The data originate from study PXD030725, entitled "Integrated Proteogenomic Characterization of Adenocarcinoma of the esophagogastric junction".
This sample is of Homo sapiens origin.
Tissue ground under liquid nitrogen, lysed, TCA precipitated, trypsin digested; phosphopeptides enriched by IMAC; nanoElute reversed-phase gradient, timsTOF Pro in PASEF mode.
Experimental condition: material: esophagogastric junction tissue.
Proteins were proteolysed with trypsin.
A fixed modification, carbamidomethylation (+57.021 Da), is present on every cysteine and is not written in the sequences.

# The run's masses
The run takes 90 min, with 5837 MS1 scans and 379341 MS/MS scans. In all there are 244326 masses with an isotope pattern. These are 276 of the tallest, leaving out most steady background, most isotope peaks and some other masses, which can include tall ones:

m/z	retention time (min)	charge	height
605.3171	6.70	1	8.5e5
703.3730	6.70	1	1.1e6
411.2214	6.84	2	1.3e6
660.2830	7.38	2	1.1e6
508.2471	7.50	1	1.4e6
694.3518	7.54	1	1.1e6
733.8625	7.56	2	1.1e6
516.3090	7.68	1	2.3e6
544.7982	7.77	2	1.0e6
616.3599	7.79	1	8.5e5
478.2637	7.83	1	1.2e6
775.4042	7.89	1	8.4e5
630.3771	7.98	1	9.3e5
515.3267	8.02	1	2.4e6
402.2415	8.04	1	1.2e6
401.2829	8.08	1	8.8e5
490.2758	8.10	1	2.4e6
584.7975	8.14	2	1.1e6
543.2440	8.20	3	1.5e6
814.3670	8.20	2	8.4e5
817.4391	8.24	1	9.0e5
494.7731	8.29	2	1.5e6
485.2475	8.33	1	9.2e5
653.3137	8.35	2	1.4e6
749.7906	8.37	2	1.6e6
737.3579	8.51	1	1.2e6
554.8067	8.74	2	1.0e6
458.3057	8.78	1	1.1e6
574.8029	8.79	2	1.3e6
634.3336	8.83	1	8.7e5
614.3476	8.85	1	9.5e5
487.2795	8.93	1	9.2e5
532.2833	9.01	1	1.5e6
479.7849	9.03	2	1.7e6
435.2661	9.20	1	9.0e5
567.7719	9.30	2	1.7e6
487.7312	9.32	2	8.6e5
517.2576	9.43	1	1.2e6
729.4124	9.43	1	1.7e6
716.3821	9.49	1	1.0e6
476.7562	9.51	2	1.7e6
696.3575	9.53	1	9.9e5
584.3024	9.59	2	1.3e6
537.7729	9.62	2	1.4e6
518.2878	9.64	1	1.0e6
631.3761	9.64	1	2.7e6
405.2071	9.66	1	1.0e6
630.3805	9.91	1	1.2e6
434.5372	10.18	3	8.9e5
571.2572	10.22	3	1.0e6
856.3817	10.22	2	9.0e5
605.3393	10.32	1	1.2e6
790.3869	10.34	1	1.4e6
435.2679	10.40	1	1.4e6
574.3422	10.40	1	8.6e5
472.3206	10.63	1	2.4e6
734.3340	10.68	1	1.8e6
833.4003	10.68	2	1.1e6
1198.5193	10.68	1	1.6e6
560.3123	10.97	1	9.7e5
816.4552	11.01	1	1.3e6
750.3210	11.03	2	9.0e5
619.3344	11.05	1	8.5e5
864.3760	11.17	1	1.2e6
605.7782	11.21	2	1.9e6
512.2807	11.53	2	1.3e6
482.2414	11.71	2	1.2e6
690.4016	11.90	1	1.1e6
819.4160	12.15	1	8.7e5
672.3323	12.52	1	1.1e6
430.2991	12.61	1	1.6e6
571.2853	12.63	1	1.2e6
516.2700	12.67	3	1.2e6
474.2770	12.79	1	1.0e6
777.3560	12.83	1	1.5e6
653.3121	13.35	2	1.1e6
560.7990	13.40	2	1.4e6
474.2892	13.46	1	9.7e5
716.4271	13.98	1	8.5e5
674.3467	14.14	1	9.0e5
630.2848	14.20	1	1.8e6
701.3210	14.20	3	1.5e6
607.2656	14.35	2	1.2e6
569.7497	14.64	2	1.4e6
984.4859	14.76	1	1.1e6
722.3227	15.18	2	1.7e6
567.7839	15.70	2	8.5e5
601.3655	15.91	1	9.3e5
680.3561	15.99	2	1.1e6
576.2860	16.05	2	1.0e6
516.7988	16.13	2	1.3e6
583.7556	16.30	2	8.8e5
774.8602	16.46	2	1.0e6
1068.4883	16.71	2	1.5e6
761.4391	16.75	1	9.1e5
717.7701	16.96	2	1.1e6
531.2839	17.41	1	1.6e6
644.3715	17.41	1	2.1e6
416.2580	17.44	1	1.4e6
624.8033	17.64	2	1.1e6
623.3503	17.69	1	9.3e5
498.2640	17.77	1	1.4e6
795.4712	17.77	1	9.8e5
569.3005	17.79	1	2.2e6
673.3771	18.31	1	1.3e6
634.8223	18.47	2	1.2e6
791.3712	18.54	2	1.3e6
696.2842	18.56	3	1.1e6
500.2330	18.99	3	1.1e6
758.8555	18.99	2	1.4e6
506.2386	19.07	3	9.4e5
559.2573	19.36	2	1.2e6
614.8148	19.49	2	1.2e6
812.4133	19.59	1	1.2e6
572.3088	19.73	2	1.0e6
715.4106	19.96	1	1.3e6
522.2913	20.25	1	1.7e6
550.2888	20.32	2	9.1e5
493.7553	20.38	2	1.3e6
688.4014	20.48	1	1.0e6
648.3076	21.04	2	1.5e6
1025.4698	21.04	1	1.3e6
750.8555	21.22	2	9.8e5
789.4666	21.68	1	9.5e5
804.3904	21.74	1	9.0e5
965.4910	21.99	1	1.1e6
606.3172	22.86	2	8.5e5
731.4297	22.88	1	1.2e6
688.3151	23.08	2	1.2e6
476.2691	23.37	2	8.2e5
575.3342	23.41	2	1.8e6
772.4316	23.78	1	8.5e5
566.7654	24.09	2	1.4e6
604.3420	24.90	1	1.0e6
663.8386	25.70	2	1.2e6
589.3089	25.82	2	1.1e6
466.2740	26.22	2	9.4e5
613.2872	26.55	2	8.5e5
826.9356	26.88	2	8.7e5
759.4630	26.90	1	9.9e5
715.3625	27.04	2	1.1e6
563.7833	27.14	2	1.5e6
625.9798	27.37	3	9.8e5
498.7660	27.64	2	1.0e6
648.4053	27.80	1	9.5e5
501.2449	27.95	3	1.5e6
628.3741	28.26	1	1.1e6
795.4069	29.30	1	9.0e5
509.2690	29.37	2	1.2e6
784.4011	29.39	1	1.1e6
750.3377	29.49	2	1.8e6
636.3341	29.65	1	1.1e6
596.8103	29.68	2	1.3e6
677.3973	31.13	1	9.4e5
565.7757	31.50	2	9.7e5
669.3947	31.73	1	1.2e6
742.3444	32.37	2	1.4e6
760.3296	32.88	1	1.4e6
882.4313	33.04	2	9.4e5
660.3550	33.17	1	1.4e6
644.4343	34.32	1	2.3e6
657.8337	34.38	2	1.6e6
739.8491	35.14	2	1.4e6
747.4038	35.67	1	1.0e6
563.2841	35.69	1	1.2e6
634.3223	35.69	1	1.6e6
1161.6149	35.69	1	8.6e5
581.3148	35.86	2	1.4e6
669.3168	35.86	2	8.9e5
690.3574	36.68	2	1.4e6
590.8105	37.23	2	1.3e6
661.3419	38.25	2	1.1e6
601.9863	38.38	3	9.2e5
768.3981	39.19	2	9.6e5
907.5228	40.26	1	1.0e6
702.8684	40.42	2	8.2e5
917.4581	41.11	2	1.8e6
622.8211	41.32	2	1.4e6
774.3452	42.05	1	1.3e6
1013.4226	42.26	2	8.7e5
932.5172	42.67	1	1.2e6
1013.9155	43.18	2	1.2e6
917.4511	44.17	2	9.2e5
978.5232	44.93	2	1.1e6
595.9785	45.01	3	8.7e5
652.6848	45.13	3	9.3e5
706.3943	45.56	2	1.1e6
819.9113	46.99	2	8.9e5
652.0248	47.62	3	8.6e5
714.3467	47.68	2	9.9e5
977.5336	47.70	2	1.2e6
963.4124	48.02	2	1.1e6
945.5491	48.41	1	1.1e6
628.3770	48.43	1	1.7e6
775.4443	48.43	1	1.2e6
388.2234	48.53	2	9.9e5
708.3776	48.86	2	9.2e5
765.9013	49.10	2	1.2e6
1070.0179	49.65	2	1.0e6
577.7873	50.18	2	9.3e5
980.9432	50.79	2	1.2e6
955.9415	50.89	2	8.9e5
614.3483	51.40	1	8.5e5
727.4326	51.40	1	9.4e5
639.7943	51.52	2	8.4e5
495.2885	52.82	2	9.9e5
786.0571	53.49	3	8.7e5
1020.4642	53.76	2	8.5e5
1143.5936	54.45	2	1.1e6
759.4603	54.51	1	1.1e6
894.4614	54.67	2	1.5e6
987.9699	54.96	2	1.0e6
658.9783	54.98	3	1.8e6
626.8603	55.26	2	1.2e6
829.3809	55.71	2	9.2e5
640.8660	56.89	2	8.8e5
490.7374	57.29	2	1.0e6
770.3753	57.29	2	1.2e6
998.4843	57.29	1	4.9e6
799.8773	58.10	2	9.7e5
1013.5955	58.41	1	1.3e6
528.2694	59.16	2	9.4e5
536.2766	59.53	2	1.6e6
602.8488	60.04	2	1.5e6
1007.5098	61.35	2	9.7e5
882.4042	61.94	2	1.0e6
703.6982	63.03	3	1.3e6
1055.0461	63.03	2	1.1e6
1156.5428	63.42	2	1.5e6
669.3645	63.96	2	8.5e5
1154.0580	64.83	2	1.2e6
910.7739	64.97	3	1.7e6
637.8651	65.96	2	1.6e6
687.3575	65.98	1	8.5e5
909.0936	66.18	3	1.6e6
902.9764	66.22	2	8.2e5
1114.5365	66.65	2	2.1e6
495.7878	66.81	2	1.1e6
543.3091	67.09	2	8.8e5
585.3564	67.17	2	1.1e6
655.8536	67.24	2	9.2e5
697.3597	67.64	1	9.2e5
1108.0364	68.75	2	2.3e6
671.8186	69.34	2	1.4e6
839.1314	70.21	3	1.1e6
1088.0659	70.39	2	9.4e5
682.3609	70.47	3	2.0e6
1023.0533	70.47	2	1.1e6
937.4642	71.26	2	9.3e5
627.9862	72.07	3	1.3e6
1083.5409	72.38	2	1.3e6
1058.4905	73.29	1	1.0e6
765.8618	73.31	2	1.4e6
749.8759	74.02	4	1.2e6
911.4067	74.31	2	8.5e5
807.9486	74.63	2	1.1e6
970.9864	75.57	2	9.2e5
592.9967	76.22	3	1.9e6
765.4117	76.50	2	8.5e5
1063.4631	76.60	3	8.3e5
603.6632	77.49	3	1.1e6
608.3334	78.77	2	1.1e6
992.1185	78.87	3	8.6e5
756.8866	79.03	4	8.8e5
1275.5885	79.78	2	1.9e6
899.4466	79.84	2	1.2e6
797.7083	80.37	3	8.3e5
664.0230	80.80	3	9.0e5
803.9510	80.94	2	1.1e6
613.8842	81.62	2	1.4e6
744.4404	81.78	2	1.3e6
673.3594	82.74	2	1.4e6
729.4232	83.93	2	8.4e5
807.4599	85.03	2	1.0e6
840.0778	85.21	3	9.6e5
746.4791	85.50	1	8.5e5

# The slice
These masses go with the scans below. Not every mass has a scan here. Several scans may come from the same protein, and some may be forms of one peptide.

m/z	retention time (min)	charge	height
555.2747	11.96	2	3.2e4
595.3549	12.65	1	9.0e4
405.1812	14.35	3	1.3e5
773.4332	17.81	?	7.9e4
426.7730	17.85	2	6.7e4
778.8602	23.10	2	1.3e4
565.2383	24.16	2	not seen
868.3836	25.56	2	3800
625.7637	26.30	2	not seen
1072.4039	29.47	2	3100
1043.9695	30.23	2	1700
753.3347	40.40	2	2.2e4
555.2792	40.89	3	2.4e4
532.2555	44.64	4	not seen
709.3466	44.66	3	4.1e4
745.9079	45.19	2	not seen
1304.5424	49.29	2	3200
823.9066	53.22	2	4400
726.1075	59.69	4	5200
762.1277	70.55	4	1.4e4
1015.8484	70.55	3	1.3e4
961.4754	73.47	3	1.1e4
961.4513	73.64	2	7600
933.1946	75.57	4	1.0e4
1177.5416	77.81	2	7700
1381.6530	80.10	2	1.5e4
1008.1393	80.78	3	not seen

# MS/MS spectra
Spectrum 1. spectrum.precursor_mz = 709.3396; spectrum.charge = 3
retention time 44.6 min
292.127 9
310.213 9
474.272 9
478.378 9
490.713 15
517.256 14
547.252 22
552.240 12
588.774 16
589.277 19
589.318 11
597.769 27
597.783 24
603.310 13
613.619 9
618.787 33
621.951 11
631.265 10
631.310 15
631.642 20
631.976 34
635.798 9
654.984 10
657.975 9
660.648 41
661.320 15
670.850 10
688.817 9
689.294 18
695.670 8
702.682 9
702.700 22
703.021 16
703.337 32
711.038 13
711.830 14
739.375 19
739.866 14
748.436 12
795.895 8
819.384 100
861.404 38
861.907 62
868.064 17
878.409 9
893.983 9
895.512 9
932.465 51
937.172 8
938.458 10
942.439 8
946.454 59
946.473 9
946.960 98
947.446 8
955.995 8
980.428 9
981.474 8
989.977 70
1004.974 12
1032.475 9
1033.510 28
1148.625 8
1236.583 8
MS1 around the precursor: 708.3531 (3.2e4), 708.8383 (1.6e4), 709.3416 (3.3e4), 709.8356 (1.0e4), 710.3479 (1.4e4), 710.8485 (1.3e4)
Proposed sequence: FSGIDEHGHLTIDTELEGR
Assignment confidence: almost certain
Protein: Nidogen-1 (NID1, P14543)
Marked peaks:
474.272 y4
603.310 y5
819.384 y7
932.465 y8
1033.510 y9
517.256 y9²⁺
670.850 y12²⁺
739.375 y13²⁺
861.404 y15²⁺
946.454 y17²⁺
631.310 y17³⁺
989.977 y18²⁺
292.127 b3
980.428 b9
490.713 b9²⁺
547.252 b10²⁺
597.783 b11²⁺
711.830 b13²⁺
981.474 y18-NH3²⁺
631.265 b6-H2O
588.774 b11-H2O²⁺
703.337 precursor-H2O³⁺
589.277 b11-H2O²⁺ M+1
631.642 y17³⁺ M+1
631.976 y17³⁺ M+2
861.907 y15²⁺ M+1
946.960 y17²⁺ M+1

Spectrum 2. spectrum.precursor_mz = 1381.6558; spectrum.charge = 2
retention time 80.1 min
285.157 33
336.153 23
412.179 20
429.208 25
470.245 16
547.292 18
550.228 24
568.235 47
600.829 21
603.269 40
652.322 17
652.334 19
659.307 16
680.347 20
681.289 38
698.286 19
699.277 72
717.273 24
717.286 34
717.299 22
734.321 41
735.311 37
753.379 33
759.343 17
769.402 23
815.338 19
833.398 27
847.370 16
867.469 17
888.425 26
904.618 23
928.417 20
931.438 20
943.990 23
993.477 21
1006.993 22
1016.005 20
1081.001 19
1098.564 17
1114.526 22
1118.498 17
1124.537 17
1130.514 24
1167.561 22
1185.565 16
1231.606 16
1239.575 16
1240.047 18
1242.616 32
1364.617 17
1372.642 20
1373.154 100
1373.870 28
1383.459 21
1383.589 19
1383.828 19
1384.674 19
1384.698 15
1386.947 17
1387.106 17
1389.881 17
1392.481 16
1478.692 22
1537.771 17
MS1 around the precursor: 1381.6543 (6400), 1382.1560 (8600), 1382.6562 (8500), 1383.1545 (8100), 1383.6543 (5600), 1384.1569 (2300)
Proposed sequence: QGVGSSSMPLWDFQGSTMLTSQYVR
Assignment confidence: less likely
Protein: Vesicular integral-membrane protein VIP36 (LMAN2, Q12907), if the peptide is right
Marked peaks:
652.334 y5
753.379 y6
1098.564 y9
1242.616 y11
1167.561 y20²⁺
1239.575 y22²⁺
285.157 b3
429.208 b5
603.269 b7
734.321 b8
1130.514 b11
412.179 b5-NH3
717.286 b8-NH3
1372.642 precursor-H2O²⁺
1373.154 precursor-NH3²⁺

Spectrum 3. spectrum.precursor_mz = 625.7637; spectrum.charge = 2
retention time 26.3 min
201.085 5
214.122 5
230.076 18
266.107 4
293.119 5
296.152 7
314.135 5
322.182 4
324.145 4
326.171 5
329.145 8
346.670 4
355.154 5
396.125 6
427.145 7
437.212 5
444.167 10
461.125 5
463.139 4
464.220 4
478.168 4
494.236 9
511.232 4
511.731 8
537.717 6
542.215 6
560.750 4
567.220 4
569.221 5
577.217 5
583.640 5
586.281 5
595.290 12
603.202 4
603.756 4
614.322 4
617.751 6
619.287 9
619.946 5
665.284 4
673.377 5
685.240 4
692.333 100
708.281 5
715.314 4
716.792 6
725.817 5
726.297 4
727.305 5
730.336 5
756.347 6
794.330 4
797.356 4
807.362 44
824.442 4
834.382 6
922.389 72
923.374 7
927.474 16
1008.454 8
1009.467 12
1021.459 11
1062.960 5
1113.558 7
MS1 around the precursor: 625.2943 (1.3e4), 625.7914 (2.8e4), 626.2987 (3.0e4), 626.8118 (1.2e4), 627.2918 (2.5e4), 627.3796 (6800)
Proposed sequence: DNVDDPTGN(deam)FR
Assignment confidence: highly likely
Protein: Vesicular integral-membrane protein VIP36 (LMAN2, Q12907)
Marked peaks:
322.182 y2
437.212 y3
494.236 y4
595.290 y5
692.333 y6
346.670 y6²⁺
807.362 y7
922.389 y8
1021.459 y9
511.232 y9²⁺
230.076 b2
329.145 b3
444.167 b4
427.145 b4-NH3
314.135 internal-DPT

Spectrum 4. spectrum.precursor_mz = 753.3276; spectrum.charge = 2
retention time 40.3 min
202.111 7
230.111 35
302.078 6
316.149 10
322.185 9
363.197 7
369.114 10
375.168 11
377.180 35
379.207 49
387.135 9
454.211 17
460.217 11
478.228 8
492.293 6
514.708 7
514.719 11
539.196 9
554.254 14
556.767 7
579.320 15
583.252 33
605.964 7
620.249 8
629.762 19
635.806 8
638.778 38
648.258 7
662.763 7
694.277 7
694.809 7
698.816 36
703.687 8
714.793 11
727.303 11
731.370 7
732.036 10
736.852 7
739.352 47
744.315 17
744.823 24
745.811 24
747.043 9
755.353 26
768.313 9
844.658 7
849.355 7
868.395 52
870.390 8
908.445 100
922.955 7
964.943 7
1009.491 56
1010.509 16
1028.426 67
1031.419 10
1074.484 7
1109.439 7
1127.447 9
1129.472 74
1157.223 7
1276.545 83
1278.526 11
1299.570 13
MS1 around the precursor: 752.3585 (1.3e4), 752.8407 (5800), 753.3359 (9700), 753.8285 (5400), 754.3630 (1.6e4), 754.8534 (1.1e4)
Proposed sequence: TQFTCECSIGFR
Assignment confidence: almost certain
Protein: Nidogen-1 (NID1, P14543)
Marked peaks:
322.185 y2
379.207 y3
492.293 y4
579.320 y5
739.352 y6
868.395 y7
1028.426 y8
514.719 y8²⁺
1129.472 y9
1276.545 y10
638.778 y10²⁺
230.111 b2
377.180 b3
478.228 b4
1127.447 b9
629.762 y10-H2O²⁺
460.217 b4-H2O
620.249 b5-H2O
1109.439 b9-H2O
744.315 precursor-H2O²⁺
744.823 precursor-H2O²⁺ M+1

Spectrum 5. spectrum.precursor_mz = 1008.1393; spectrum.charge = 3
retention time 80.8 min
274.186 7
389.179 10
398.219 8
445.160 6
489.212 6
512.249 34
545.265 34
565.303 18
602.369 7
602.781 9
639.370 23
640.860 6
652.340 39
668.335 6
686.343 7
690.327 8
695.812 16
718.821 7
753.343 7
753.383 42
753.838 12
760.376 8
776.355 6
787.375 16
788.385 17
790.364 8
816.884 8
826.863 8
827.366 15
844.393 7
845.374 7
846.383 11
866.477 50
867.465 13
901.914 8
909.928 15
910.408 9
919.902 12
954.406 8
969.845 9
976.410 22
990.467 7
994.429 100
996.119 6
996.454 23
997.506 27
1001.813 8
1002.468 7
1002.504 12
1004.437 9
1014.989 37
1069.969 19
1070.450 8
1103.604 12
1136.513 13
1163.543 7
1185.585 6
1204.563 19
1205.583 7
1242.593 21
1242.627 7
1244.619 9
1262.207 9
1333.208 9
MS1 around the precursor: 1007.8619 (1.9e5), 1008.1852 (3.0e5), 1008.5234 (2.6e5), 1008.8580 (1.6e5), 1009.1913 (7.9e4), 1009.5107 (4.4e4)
Proposed sequence: PYQGVGSSSMPLWDFQGSTMLTSQYVR
Assignment confidence: almost certain
Protein: Vesicular integral-membrane protein VIP36 (LMAN2, Q12907)
Marked peaks:
274.186 y2
565.303 y4
652.340 y5
753.383 y6
866.477 y7
997.506 y8
1185.585 y10
1242.627 y11
816.884 y14²⁺
909.928 y15²⁺
1014.989 y17²⁺
389.179 b3
545.265 b5
776.355 b8
994.429 b10
1204.563 b12
845.374 b9-H2O
976.410 b10-H2O
1002.468 precursor-NH3³⁺
512.249 internal-PLWD
787.375 internal-PLWDFQ

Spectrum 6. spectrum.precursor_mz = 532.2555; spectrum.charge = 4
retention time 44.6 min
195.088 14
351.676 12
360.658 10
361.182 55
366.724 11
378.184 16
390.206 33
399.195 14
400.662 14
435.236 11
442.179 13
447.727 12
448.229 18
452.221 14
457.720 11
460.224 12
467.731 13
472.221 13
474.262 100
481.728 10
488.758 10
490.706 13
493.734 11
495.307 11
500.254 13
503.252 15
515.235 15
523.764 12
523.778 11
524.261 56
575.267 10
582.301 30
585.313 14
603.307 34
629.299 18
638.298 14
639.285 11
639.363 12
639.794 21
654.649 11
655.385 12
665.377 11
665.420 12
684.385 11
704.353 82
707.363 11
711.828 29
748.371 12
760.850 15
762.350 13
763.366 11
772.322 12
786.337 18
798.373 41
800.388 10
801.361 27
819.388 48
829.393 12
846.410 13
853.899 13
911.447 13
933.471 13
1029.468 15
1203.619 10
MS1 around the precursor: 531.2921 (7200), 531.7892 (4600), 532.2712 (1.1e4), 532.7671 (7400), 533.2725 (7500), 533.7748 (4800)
The same neutral mass as scan 1, in a different charge state and at about the same time. Recurring here: that scan's b9²⁺, b13²⁺, y4, y5 and y7.
Proposed sequence: FSGIDEHGHLTIDTELEGR
Assignment confidence: highly likely
Protein: Nidogen-1 (NID1, P14543)
Marked peaks:
361.182 y3
474.262 y4
603.307 y5
704.353 y6
819.388 y7
786.337 b7
490.706 b9²⁺
711.828 b13²⁺
762.350 b14²⁺
801.361 y7-H2O

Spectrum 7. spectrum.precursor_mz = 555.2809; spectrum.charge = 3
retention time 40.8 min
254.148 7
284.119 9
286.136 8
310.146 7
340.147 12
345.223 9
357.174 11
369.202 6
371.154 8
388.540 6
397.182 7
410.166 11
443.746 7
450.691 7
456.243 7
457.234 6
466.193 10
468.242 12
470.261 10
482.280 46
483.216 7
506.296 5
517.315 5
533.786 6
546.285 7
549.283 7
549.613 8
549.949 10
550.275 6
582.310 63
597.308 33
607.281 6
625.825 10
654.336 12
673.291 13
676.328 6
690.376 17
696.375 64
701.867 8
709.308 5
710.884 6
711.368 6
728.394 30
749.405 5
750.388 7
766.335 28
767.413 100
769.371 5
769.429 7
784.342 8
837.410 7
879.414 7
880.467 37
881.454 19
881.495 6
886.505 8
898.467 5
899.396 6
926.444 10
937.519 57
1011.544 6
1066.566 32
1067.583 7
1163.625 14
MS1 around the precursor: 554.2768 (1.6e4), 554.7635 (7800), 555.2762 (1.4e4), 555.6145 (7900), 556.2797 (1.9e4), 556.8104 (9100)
Proposed sequence: QDLGSPEGIAVDHLGR
Assignment confidence: almost certain
Protein: Nidogen-1 (NID1, P14543)
Marked peaks:
345.223 y3
482.280 y4
597.308 y5
696.375 y6
767.413 y7
937.519 y9
1066.566 y10
533.786 y10²⁺
582.310 y11²⁺
625.825 y12²⁺
654.336 y13²⁺
710.884 y14²⁺
357.174 b3
784.342 b8
749.405 y7-H2O
750.388 y7-NH3
701.867 y14-H2O²⁺
340.147 b3-NH3
483.216 b5-H2O
709.308 b7-H2O
766.335 b8-H2O
879.414 b9-H2O
549.283 precursor-H2O³⁺
549.613 precursor-NH3³⁺
371.154 internal-GSPE
468.242 internal-PEGIA
549.949 precursor-NH3³⁺ M+1

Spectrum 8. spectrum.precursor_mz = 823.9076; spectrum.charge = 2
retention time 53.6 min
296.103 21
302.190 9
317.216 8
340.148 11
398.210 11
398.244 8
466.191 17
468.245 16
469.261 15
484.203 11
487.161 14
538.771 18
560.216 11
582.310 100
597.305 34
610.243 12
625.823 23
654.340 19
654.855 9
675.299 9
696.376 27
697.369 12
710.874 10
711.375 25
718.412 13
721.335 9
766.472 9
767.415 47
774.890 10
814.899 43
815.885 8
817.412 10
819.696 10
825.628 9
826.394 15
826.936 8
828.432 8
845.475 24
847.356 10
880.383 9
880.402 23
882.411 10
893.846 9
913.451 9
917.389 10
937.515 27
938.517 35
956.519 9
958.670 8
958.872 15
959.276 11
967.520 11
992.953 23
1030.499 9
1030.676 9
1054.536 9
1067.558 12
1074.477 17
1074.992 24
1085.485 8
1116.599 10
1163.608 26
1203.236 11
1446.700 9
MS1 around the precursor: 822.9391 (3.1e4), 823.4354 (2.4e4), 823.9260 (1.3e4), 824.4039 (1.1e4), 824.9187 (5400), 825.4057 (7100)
Relative to scan 7, this peptide measures about 17.02 Da lighter. The peaks in common include scan 7's y5, y6, y7, y9, y11²⁺, y12²⁺, y13²⁺ and y14²⁺. Shifted by that mass: that scan's b3 to 340.148.
Proposed sequence: (pyro)-QDLGSPEGIAVDHLGR
Assignment confidence: almost certain
Protein: Nidogen-1 (NID1, P14543)
Marked peaks:
597.305 y5
696.376 y6
767.415 y7
937.515 y9
469.261 y9²⁺
1163.608 y11
582.310 y11²⁺
625.823 y12²⁺
654.340 y13²⁺
710.874 y14²⁺
340.148 b3
484.203 b5
880.402 b9
466.191 b5-H2O
814.899 precursor-H2O²⁺
468.245 internal-PEGIA

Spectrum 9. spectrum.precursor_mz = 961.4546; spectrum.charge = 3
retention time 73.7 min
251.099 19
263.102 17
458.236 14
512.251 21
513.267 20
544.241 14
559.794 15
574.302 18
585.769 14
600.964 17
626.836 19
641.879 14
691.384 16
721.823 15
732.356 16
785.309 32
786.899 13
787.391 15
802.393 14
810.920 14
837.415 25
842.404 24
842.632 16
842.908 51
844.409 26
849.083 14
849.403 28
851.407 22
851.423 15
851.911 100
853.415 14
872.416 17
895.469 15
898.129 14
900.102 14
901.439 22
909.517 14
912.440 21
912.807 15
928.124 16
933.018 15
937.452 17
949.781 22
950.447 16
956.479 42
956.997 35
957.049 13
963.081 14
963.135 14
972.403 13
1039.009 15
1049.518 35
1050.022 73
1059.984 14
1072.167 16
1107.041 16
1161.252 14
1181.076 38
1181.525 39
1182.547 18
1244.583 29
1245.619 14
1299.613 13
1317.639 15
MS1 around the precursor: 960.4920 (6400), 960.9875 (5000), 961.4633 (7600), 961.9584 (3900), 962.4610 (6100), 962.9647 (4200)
Proposed sequence: EHSLIKPYQGVGSSSMPLWDFQGSTM
Assignment confidence: about even
Protein: Vesicular integral-membrane protein VIP36 (LMAN2, Q12907), if the peptide is right
Marked peaks:
785.309 y7
1181.525 y10
626.836 b11²⁺
851.423 b16²⁺
956.479 b18²⁺
1049.518 b19²⁺
1107.041 b20²⁺
1244.583 b22²⁺
1299.613 y24-H2O²⁺
691.384 b6-NH3
842.404 b16-H2O²⁺
842.908 b16-NH3²⁺
512.251 internal-PLWD
1050.022 b19²⁺ M+1

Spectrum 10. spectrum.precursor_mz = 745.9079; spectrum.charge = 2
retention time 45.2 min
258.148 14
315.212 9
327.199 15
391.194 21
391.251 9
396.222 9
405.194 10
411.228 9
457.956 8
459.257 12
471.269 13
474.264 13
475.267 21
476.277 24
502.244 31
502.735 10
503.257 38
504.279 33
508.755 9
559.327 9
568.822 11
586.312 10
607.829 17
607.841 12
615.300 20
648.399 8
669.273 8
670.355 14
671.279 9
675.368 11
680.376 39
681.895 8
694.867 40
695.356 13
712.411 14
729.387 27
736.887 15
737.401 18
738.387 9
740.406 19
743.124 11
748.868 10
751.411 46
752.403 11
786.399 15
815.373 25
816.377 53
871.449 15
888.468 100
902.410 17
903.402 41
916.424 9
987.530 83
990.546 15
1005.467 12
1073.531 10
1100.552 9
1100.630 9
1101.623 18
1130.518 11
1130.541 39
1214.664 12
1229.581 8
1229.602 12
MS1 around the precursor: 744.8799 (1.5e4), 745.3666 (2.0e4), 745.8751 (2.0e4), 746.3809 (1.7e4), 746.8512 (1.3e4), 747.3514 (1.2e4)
Proposed sequence: YLNIVHATQLYR
Assignment confidence: almost certain
Protein: C-X-C chemokine receptor type 3 (CXCR3, P49682)
Marked peaks:
680.376 y5
751.411 y6
888.468 y7
987.530 y8
1100.630 y9
1214.664 y10
607.841 y10²⁺
391.194 b3
504.279 b4
740.406 b6
871.449 y7-NH3
712.411 a6
737.401 precursor-NH3²⁺

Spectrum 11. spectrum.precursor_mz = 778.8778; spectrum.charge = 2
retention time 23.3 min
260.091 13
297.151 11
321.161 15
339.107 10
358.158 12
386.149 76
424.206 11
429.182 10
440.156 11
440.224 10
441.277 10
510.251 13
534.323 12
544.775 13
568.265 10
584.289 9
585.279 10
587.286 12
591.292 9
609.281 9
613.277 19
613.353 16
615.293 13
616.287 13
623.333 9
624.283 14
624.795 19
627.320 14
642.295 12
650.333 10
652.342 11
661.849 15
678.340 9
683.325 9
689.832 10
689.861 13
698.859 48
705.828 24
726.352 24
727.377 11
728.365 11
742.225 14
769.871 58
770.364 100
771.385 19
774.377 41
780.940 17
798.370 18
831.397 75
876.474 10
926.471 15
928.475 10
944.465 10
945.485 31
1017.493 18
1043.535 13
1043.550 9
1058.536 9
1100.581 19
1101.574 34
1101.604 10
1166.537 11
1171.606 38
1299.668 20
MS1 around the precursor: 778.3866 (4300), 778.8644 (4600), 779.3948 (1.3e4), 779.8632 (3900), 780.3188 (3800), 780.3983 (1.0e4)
Proposed sequence: CPGAAGVLGPHTEYK
Assignment confidence: almost certain
Protein: Thiamine-triphosphatase (THTPA, Q9BU02)
Marked peaks:
774.377 y6
831.397 y7
1043.550 y9
1100.581 y10
1171.606 y11
1299.668 y13
650.333 y13²⁺
698.859 y14²⁺
386.149 b4
613.277 b7
726.352 b8
1017.493 b11
705.828 b14²⁺
926.471 y8-H2O
689.861 y14-H2O²⁺
615.293 b13-H2O²⁺
585.279 a7
769.871 precursor-H2O²⁺
770.364 precursor-NH3²⁺

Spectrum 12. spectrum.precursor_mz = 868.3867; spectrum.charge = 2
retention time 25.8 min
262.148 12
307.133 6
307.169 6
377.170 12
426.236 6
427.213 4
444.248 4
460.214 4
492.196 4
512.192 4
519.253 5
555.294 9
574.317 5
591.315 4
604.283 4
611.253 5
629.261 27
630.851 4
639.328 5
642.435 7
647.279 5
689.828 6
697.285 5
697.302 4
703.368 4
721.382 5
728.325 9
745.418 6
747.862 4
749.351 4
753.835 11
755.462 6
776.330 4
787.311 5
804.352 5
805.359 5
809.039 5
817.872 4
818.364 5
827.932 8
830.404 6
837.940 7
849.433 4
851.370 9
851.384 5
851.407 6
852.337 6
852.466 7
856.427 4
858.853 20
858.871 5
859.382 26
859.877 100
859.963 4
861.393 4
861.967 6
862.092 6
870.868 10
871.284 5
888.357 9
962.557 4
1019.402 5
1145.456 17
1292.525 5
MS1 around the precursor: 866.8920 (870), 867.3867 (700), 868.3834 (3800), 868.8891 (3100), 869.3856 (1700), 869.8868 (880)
Proposed sequence: QTITFQECVHDDSR
Assignment confidence: almost certain
Protein: Nidogen-1 (NID1, P14543)
Marked peaks:
262.148 y2
377.170 y3
492.196 y4
629.261 y5
728.325 y6
888.357 y7
1145.456 y9
1292.525 y10
697.285 y11²⁺
753.835 y12²⁺
804.352 y13²⁺
444.248 b4
591.315 b5
611.253 y5-H2O
426.236 b4-H2O
427.213 b4-NH3
830.404 b7-H2O
859.382 precursor-H2O²⁺
859.877 precursor-NH3²⁺
512.192 internal-CVHD

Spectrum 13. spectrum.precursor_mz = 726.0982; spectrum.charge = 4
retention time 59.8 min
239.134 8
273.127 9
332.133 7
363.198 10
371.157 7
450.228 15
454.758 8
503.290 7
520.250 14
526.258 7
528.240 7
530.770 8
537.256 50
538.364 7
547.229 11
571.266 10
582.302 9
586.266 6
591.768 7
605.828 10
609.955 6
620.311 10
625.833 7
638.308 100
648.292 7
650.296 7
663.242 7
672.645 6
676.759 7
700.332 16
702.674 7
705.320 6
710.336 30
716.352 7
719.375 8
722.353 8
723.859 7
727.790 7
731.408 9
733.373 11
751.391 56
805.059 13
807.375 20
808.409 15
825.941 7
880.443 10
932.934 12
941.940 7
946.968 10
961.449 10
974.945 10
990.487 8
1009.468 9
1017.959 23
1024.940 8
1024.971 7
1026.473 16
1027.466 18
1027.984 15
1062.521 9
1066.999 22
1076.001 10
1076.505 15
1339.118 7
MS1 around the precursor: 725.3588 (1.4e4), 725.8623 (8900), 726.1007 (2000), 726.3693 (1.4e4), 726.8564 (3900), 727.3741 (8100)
Proposed sequence: GSSVHIEPYTELYHYSTSVITSSSTR
Assignment confidence: highly likely
Protein: Nidogen-1 (NID1, P14543)
Marked peaks:
363.198 y3
450.228 y4
537.256 y5
638.308 y6
751.391 y7
710.336 b7
807.375 b14²⁺
1026.473 b18²⁺
1076.001 b19²⁺
620.311 y6-H2O
733.373 y7-H2O
591.768 b11-H2O²⁺
1066.999 b19-H2O²⁺
1076.505 b19²⁺ M+1

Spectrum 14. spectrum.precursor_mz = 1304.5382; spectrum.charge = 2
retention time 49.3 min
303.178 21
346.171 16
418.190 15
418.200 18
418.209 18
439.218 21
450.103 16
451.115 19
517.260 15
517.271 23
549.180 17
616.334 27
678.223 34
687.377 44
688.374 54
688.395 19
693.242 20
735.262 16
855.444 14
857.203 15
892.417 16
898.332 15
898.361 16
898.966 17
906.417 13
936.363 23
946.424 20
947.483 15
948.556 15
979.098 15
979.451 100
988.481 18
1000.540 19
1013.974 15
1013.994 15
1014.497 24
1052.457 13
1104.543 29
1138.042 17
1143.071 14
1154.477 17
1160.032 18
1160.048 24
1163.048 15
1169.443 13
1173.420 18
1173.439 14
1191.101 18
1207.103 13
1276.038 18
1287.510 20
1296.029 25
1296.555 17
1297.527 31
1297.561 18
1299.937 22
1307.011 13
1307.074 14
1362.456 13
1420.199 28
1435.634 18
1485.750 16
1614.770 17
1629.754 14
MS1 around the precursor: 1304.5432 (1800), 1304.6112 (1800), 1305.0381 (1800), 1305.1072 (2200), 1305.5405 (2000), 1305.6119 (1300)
Proposed sequence: CECVEGYQFSDEGTCVAVVDQR
Assignment confidence: highly likely
Protein: Nidogen-1 (NID1, P14543)
Marked peaks:
303.178 y2
418.209 y3
517.271 y4
616.334 y5
687.377 y6
1104.543 y10
1435.634 y13
450.103 b3
549.180 b4
678.223 b5
1173.439 b9
1296.029 precursor-NH3²⁺

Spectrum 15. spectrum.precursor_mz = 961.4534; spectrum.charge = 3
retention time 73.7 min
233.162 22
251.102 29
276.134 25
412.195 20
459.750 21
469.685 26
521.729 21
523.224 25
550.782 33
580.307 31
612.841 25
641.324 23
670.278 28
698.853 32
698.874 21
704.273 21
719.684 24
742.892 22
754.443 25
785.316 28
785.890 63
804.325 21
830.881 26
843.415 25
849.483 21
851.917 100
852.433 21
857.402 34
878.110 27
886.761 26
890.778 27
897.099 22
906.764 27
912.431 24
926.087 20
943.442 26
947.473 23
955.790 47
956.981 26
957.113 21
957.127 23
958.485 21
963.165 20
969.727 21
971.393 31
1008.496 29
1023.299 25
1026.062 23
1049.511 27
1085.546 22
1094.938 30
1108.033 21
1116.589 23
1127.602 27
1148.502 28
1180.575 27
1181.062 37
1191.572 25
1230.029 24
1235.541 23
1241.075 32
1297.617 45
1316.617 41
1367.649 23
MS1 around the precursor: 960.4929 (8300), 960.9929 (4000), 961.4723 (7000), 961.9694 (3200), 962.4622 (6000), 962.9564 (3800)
Proposed sequence: EHSLIKPYQGVGSSSMPLWDFQGSTM
Assignment confidence: more likely than not
Protein: Vesicular integral-membrane protein VIP36 (LMAN2, Q12907), if the peptide is right
Marked peaks:
251.102 y2
523.224 y5
670.278 y6
785.316 y7
971.393 y8
580.307 b5
698.874 b13²⁺
785.890 b15²⁺
1049.511 b19²⁺
1180.575 b21²⁺
1316.617 b24²⁺
947.473 b18-H2O²⁺
955.790 precursor-NH3³⁺

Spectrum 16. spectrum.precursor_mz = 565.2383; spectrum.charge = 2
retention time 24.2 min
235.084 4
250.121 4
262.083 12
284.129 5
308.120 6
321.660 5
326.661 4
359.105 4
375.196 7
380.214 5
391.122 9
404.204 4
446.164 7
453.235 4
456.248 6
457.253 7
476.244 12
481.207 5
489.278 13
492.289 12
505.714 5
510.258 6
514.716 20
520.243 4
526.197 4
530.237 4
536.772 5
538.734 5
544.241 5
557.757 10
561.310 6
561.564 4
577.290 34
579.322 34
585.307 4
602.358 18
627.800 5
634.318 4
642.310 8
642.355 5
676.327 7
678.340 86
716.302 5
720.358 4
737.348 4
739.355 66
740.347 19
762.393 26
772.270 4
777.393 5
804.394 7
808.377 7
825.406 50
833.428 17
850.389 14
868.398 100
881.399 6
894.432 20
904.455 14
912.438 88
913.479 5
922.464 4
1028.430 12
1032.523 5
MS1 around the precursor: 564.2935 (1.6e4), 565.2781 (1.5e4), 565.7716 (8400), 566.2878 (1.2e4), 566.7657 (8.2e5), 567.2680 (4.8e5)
Relative to scan 4, the neutral mass is about 376.18 Da lighter. The peaks in common include that scan's y4, y5, y6, y7, y8 and y8²⁺.
Proposed sequence: TCECSIGFR
Assignment confidence: almost certain
Protein: Nidogen-1 (NID1, P14543)
Marked peaks:
492.289 y4
579.322 y5
739.355 y6
868.398 y7
1028.430 y8
514.716 y8²⁺
262.083 b2
391.122 b3
561.310 y5-H2O
850.389 y7-H2O
505.714 y8-H2O²⁺

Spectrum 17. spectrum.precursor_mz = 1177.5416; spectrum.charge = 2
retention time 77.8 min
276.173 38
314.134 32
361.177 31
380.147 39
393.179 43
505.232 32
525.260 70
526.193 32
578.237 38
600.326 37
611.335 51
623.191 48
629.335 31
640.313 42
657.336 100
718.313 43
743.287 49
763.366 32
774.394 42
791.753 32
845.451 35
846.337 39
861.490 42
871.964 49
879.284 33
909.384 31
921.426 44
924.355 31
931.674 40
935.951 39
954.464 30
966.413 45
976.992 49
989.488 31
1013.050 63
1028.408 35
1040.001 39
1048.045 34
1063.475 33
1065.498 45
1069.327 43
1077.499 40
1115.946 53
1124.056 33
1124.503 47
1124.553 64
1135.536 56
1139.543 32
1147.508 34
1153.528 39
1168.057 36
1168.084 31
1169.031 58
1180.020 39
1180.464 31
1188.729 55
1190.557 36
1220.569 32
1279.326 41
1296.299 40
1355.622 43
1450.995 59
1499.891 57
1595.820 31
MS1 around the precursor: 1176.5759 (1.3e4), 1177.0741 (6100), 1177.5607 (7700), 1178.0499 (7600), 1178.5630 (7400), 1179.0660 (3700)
Proposed sequence: DTYYDTPELSLMQADHWLR
Assignment confidence: about even
Close rivals: MAMSSGGSGGGVPEQEDSVLFRR (less likely)
Protein: Thiamine-triphosphatase (THTPA, Q9BU02), if the peptide is right
Marked peaks (top candidate):
611.335 y4
1595.820 y13
380.147 b3
1169.031 precursor-NH3²⁺

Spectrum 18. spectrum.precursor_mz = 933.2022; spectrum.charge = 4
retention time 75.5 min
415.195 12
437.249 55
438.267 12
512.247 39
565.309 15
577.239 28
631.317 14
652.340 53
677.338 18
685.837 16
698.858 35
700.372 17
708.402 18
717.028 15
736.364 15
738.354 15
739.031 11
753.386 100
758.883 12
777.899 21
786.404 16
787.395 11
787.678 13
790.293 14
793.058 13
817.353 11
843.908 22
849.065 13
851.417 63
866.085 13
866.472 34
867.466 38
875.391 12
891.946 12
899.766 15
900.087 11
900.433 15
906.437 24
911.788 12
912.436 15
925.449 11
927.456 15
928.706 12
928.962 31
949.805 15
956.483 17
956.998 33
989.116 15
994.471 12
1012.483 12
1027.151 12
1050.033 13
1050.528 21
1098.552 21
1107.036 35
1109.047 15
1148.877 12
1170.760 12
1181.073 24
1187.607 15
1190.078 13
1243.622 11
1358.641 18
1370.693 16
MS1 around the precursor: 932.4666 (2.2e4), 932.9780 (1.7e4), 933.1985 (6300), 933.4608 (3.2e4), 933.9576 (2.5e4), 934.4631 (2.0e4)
Against scan 5, this peptide measures about 707.38 Da heavier. The peaks in common include scan 5's y4, y5, y6 and y7.
Proposed sequence: EHSLIKPYQGVGSSSMPLWDFQGSTMLTSQYVR
Assignment confidence: highly likely
Protein: Vesicular integral-membrane protein VIP36 (LMAN2, Q12907)
Marked peaks:
437.249 y3
565.309 y4
652.340 y5
753.386 y6
866.472 y7
1098.552 y9
685.837 y12²⁺
708.402 b6
698.858 b13²⁺
851.417 b16²⁺
956.483 b18²⁺
1107.036 b20²⁺
738.354 b20³⁺
849.065 b23³⁺
736.364 y6-NH3
1358.641 b25-NH3²⁺
928.706 precursor-H2O⁴⁺
415.195 internal-LWD
512.247 internal-PLWD
577.239 internal-WDFQ
928.962 precursor-H2O⁴⁺ M+1

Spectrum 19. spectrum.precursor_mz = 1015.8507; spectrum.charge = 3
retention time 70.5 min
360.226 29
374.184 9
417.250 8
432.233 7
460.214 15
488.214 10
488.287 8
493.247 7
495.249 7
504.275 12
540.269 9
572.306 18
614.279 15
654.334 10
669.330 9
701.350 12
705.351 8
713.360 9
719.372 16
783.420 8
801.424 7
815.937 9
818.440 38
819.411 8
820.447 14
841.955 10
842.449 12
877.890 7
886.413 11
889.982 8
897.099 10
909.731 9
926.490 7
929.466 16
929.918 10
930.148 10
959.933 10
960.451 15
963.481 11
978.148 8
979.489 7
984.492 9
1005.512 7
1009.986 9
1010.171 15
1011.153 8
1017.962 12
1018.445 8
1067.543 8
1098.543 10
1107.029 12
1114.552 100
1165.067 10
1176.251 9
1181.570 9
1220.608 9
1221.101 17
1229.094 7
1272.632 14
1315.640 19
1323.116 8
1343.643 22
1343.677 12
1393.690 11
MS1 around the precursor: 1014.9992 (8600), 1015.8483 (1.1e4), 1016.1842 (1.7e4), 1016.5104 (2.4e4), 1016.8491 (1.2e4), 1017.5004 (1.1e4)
Proposed sequence: IFVGSSQVPIVFENTDLHSYVVMNHGR
Assignment confidence: highly likely
Protein: Nidogen-1 (NID1, P14543)
Marked peaks:
614.279 y5
713.360 y6
886.413 y15²⁺
959.933 y16²⁺
1114.552 y19²⁺
1343.643 y24²⁺
978.148 y26³⁺
360.226 b3
417.250 b4
504.275 b5
719.372 b7
818.440 b8
1181.570 y10-H2O
705.351 y12-H2O²⁺
877.890 y15-NH3²⁺
701.350 b7-H2O
801.424 b8-NH3
1010.171 precursor-NH3³⁺
493.247 internal-YVVM

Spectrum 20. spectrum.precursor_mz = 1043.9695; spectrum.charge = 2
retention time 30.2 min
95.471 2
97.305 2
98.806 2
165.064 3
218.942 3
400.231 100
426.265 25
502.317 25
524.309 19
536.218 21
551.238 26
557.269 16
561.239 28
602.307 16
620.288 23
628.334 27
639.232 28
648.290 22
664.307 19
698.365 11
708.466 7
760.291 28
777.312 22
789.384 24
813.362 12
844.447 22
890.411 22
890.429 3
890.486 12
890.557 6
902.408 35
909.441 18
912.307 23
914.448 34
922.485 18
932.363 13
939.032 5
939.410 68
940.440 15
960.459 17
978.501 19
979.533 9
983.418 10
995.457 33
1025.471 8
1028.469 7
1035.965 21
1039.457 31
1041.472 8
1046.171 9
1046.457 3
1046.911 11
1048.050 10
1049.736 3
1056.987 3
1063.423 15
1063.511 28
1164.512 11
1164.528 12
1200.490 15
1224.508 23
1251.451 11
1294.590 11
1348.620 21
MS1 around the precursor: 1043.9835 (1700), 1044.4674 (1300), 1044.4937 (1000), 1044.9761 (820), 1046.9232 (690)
Proposed sequence: PINYCETGLHNCDIPQR
Assignment confidence: less likely
Protein: Nidogen-1 (NID1, P14543), if the peptide is right
Marked peaks:
400.231 y3
628.334 y5
902.408 y7
1039.457 y8
995.457 y16²⁺
648.290 b5
777.312 b6
760.291 b6-NH3

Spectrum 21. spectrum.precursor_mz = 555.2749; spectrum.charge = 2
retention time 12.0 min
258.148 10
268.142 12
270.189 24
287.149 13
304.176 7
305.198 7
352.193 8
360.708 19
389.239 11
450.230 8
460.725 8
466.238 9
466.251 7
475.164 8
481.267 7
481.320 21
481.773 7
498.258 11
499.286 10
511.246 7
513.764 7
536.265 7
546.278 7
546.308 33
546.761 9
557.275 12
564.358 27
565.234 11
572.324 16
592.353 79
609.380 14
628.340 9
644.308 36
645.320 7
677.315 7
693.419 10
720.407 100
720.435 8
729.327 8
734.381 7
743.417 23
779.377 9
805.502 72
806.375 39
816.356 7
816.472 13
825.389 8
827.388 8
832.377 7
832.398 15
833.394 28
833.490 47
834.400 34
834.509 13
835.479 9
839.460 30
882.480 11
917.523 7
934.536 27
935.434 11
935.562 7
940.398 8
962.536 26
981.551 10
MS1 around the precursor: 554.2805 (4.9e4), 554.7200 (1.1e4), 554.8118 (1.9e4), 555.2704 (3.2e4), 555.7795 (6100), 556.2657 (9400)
Proposed sequence: FRPQDYQR
Assignment confidence: highly likely
Protein: Thiamine-triphosphatase (THTPA, Q9BU02)
Marked peaks:
466.238 y3
806.375 y6
304.176 b2
644.308 b5
935.434 b7
287.149 b2-NH3
546.761 precursor-NH3²⁺

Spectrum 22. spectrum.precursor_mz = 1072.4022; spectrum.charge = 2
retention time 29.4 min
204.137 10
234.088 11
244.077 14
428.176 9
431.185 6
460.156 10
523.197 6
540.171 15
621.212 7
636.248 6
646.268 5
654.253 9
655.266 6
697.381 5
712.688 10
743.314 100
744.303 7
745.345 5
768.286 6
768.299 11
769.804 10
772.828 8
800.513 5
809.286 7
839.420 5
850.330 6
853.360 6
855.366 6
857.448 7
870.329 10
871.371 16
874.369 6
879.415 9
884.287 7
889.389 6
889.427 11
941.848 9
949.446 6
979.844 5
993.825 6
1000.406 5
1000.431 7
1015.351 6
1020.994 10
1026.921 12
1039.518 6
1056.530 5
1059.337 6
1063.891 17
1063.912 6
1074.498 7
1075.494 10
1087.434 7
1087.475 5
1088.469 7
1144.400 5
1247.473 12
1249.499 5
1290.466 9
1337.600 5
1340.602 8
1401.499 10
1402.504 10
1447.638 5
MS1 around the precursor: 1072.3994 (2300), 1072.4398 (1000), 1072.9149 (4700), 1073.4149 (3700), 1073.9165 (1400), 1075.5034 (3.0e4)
Proposed sequence: TCYDIDECSEQPSVCGSH
Assignment confidence: almost certain
Protein: Nidogen-1 (NID1, P14543)
Marked peaks:
460.156 y4
646.268 y6
743.314 y7
871.371 y8
1000.406 y9
1087.434 y10
1247.473 y11
941.848 y16²⁺
540.171 b4
768.286 b6
1144.400 b9
1401.499 b11
853.360 y8-H2O
244.077 b2-H2O
234.088 a2
1063.891 precursor-NH3²⁺
1402.504 b11 M+1

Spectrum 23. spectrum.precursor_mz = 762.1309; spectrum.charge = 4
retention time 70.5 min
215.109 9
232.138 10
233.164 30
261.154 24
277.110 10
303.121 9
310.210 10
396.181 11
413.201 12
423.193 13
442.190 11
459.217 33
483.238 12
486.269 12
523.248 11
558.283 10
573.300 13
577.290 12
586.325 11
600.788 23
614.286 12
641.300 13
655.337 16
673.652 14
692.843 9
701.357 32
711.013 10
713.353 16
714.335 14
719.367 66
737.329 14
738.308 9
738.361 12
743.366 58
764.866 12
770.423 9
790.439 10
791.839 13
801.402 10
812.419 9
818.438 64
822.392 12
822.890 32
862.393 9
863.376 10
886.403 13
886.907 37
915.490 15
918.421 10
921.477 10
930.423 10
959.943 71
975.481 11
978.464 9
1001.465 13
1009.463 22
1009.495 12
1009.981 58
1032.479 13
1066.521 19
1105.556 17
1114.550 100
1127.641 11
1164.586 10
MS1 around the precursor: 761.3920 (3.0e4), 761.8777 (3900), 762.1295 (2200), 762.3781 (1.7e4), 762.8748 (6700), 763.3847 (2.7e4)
Same neutral mass as scan 19, at another charge and at about the same time. Shared peaks include scan 19's b7, b8, y5, y6, y15²⁺, y16²⁺ and y19²⁺.
Proposed sequence: IFVGSSQVPIVFENTDLHSYVVMNHGR
Assignment confidence: almost certain
Protein: Nidogen-1 (NID1, P14543)
Marked peaks:
232.138 y2
483.238 y4
614.286 y5
713.353 y6
812.419 y7
975.481 y8
714.335 y12²⁺
764.866 y13²⁺
886.403 y15²⁺
959.943 y16²⁺
1009.495 y17²⁺
711.013 y18³⁺
1114.550 y19²⁺
743.366 y19³⁺
719.367 b7
818.438 b8
915.490 b9
1127.641 b11
523.248 y9-NH3²⁺
1105.556 y19-H2O²⁺
486.269 b5-H2O
573.300 b6-H2O
701.357 b7-H2O
801.402 b8-NH3
233.164 a2
790.439 a8
310.210 internal-VPI
586.325 internal-PIVFE

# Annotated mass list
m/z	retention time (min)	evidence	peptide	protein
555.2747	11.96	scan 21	FRPQDYQR	THTPA
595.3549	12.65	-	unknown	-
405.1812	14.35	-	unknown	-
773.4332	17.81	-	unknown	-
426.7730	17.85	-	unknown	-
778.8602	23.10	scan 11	CPGAAGVLGPHTEYK	THTPA
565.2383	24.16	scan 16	TCECSIGFR	NID1
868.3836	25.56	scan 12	QTITFQECVHDDSR	NID1
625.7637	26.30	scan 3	DNVDDPTGN(deam)FR	LMAN2
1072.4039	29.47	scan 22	TCYDIDECSEQPSVCGSH	NID1
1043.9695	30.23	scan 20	PINYCETGLHNCDIPQR (only a guess)	NID1, if the peptide is right
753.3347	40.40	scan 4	TQFTCECSIGFR	NID1
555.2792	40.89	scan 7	QDLGSPEGIAVDHLGR	NID1
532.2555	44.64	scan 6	FSGIDEHGHLTIDTELEGR	NID1
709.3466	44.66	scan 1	FSGIDEHGHLTIDTELEGR	NID1
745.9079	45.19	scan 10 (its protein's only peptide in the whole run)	YLNIVHATQLYR	CXCR3 (rests on one peptide)
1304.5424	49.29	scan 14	CECVEGYQFSDEGTCVAVVDQR	NID1
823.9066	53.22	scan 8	(pyro)-QDLGSPEGIAVDHLGR	NID1
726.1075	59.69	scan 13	GSSVHIEPYTELYHYSTSVITSSSTR	NID1
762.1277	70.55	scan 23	IFVGSSQVPIVFENTDLHSYVVMNHGR	NID1
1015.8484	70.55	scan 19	IFVGSSQVPIVFENTDLHSYVVMNHGR	NID1
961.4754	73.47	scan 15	EHSLIKPYQGVGSSSMPLWDFQGSTM (uncertain)	LMAN2, if the peptide is right
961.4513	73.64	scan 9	EHSLIKPYQGVGSSSMPLWDFQGSTM (uncertain)	LMAN2, if the peptide is right
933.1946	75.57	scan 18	EHSLIKPYQGVGSSSMPLWDFQGSTMLTSQYVR	LMAN2
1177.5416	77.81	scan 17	DTYYDTPELSLMQADHWLR (uncertain)	THTPA, if the peptide is right
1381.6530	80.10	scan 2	QGVGSSSMPLWDFQGSTMLTSQYVR (only a guess)	LMAN2, if the peptide is right
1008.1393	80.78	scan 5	PYQGVGSSSMPLWDFQGSTMLTSQYVR	LMAN2

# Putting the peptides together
- Scans 1, 4, 6, 7, 8, 12, 13, 14, 16, 19, 22 and 23: 9 peptides of Nidogen-1 (NID1, P14543). These scans cover residues 442-468, 537-555, 562-587, 611-624, 691-702, 707-724, 736-757 and 1018-1033 of its 1247 residues. Scan 20 may belong here too.
- Scans 3, 5 and 18: 3 peptides of Vesicular integral-membrane protein VIP36 (LMAN2, Q12907). These scans cover residues 57-89 and 304-314 of its 356 residues. Scans 2, 9 and 15 may belong here too.
- Scans 11 and 21: 2 peptides of Thiamine-triphosphatase (THTPA, Q9BU02). These scans cover residues 66-80 and 201-208 of its 230 residues. Scan 17 may belong here too.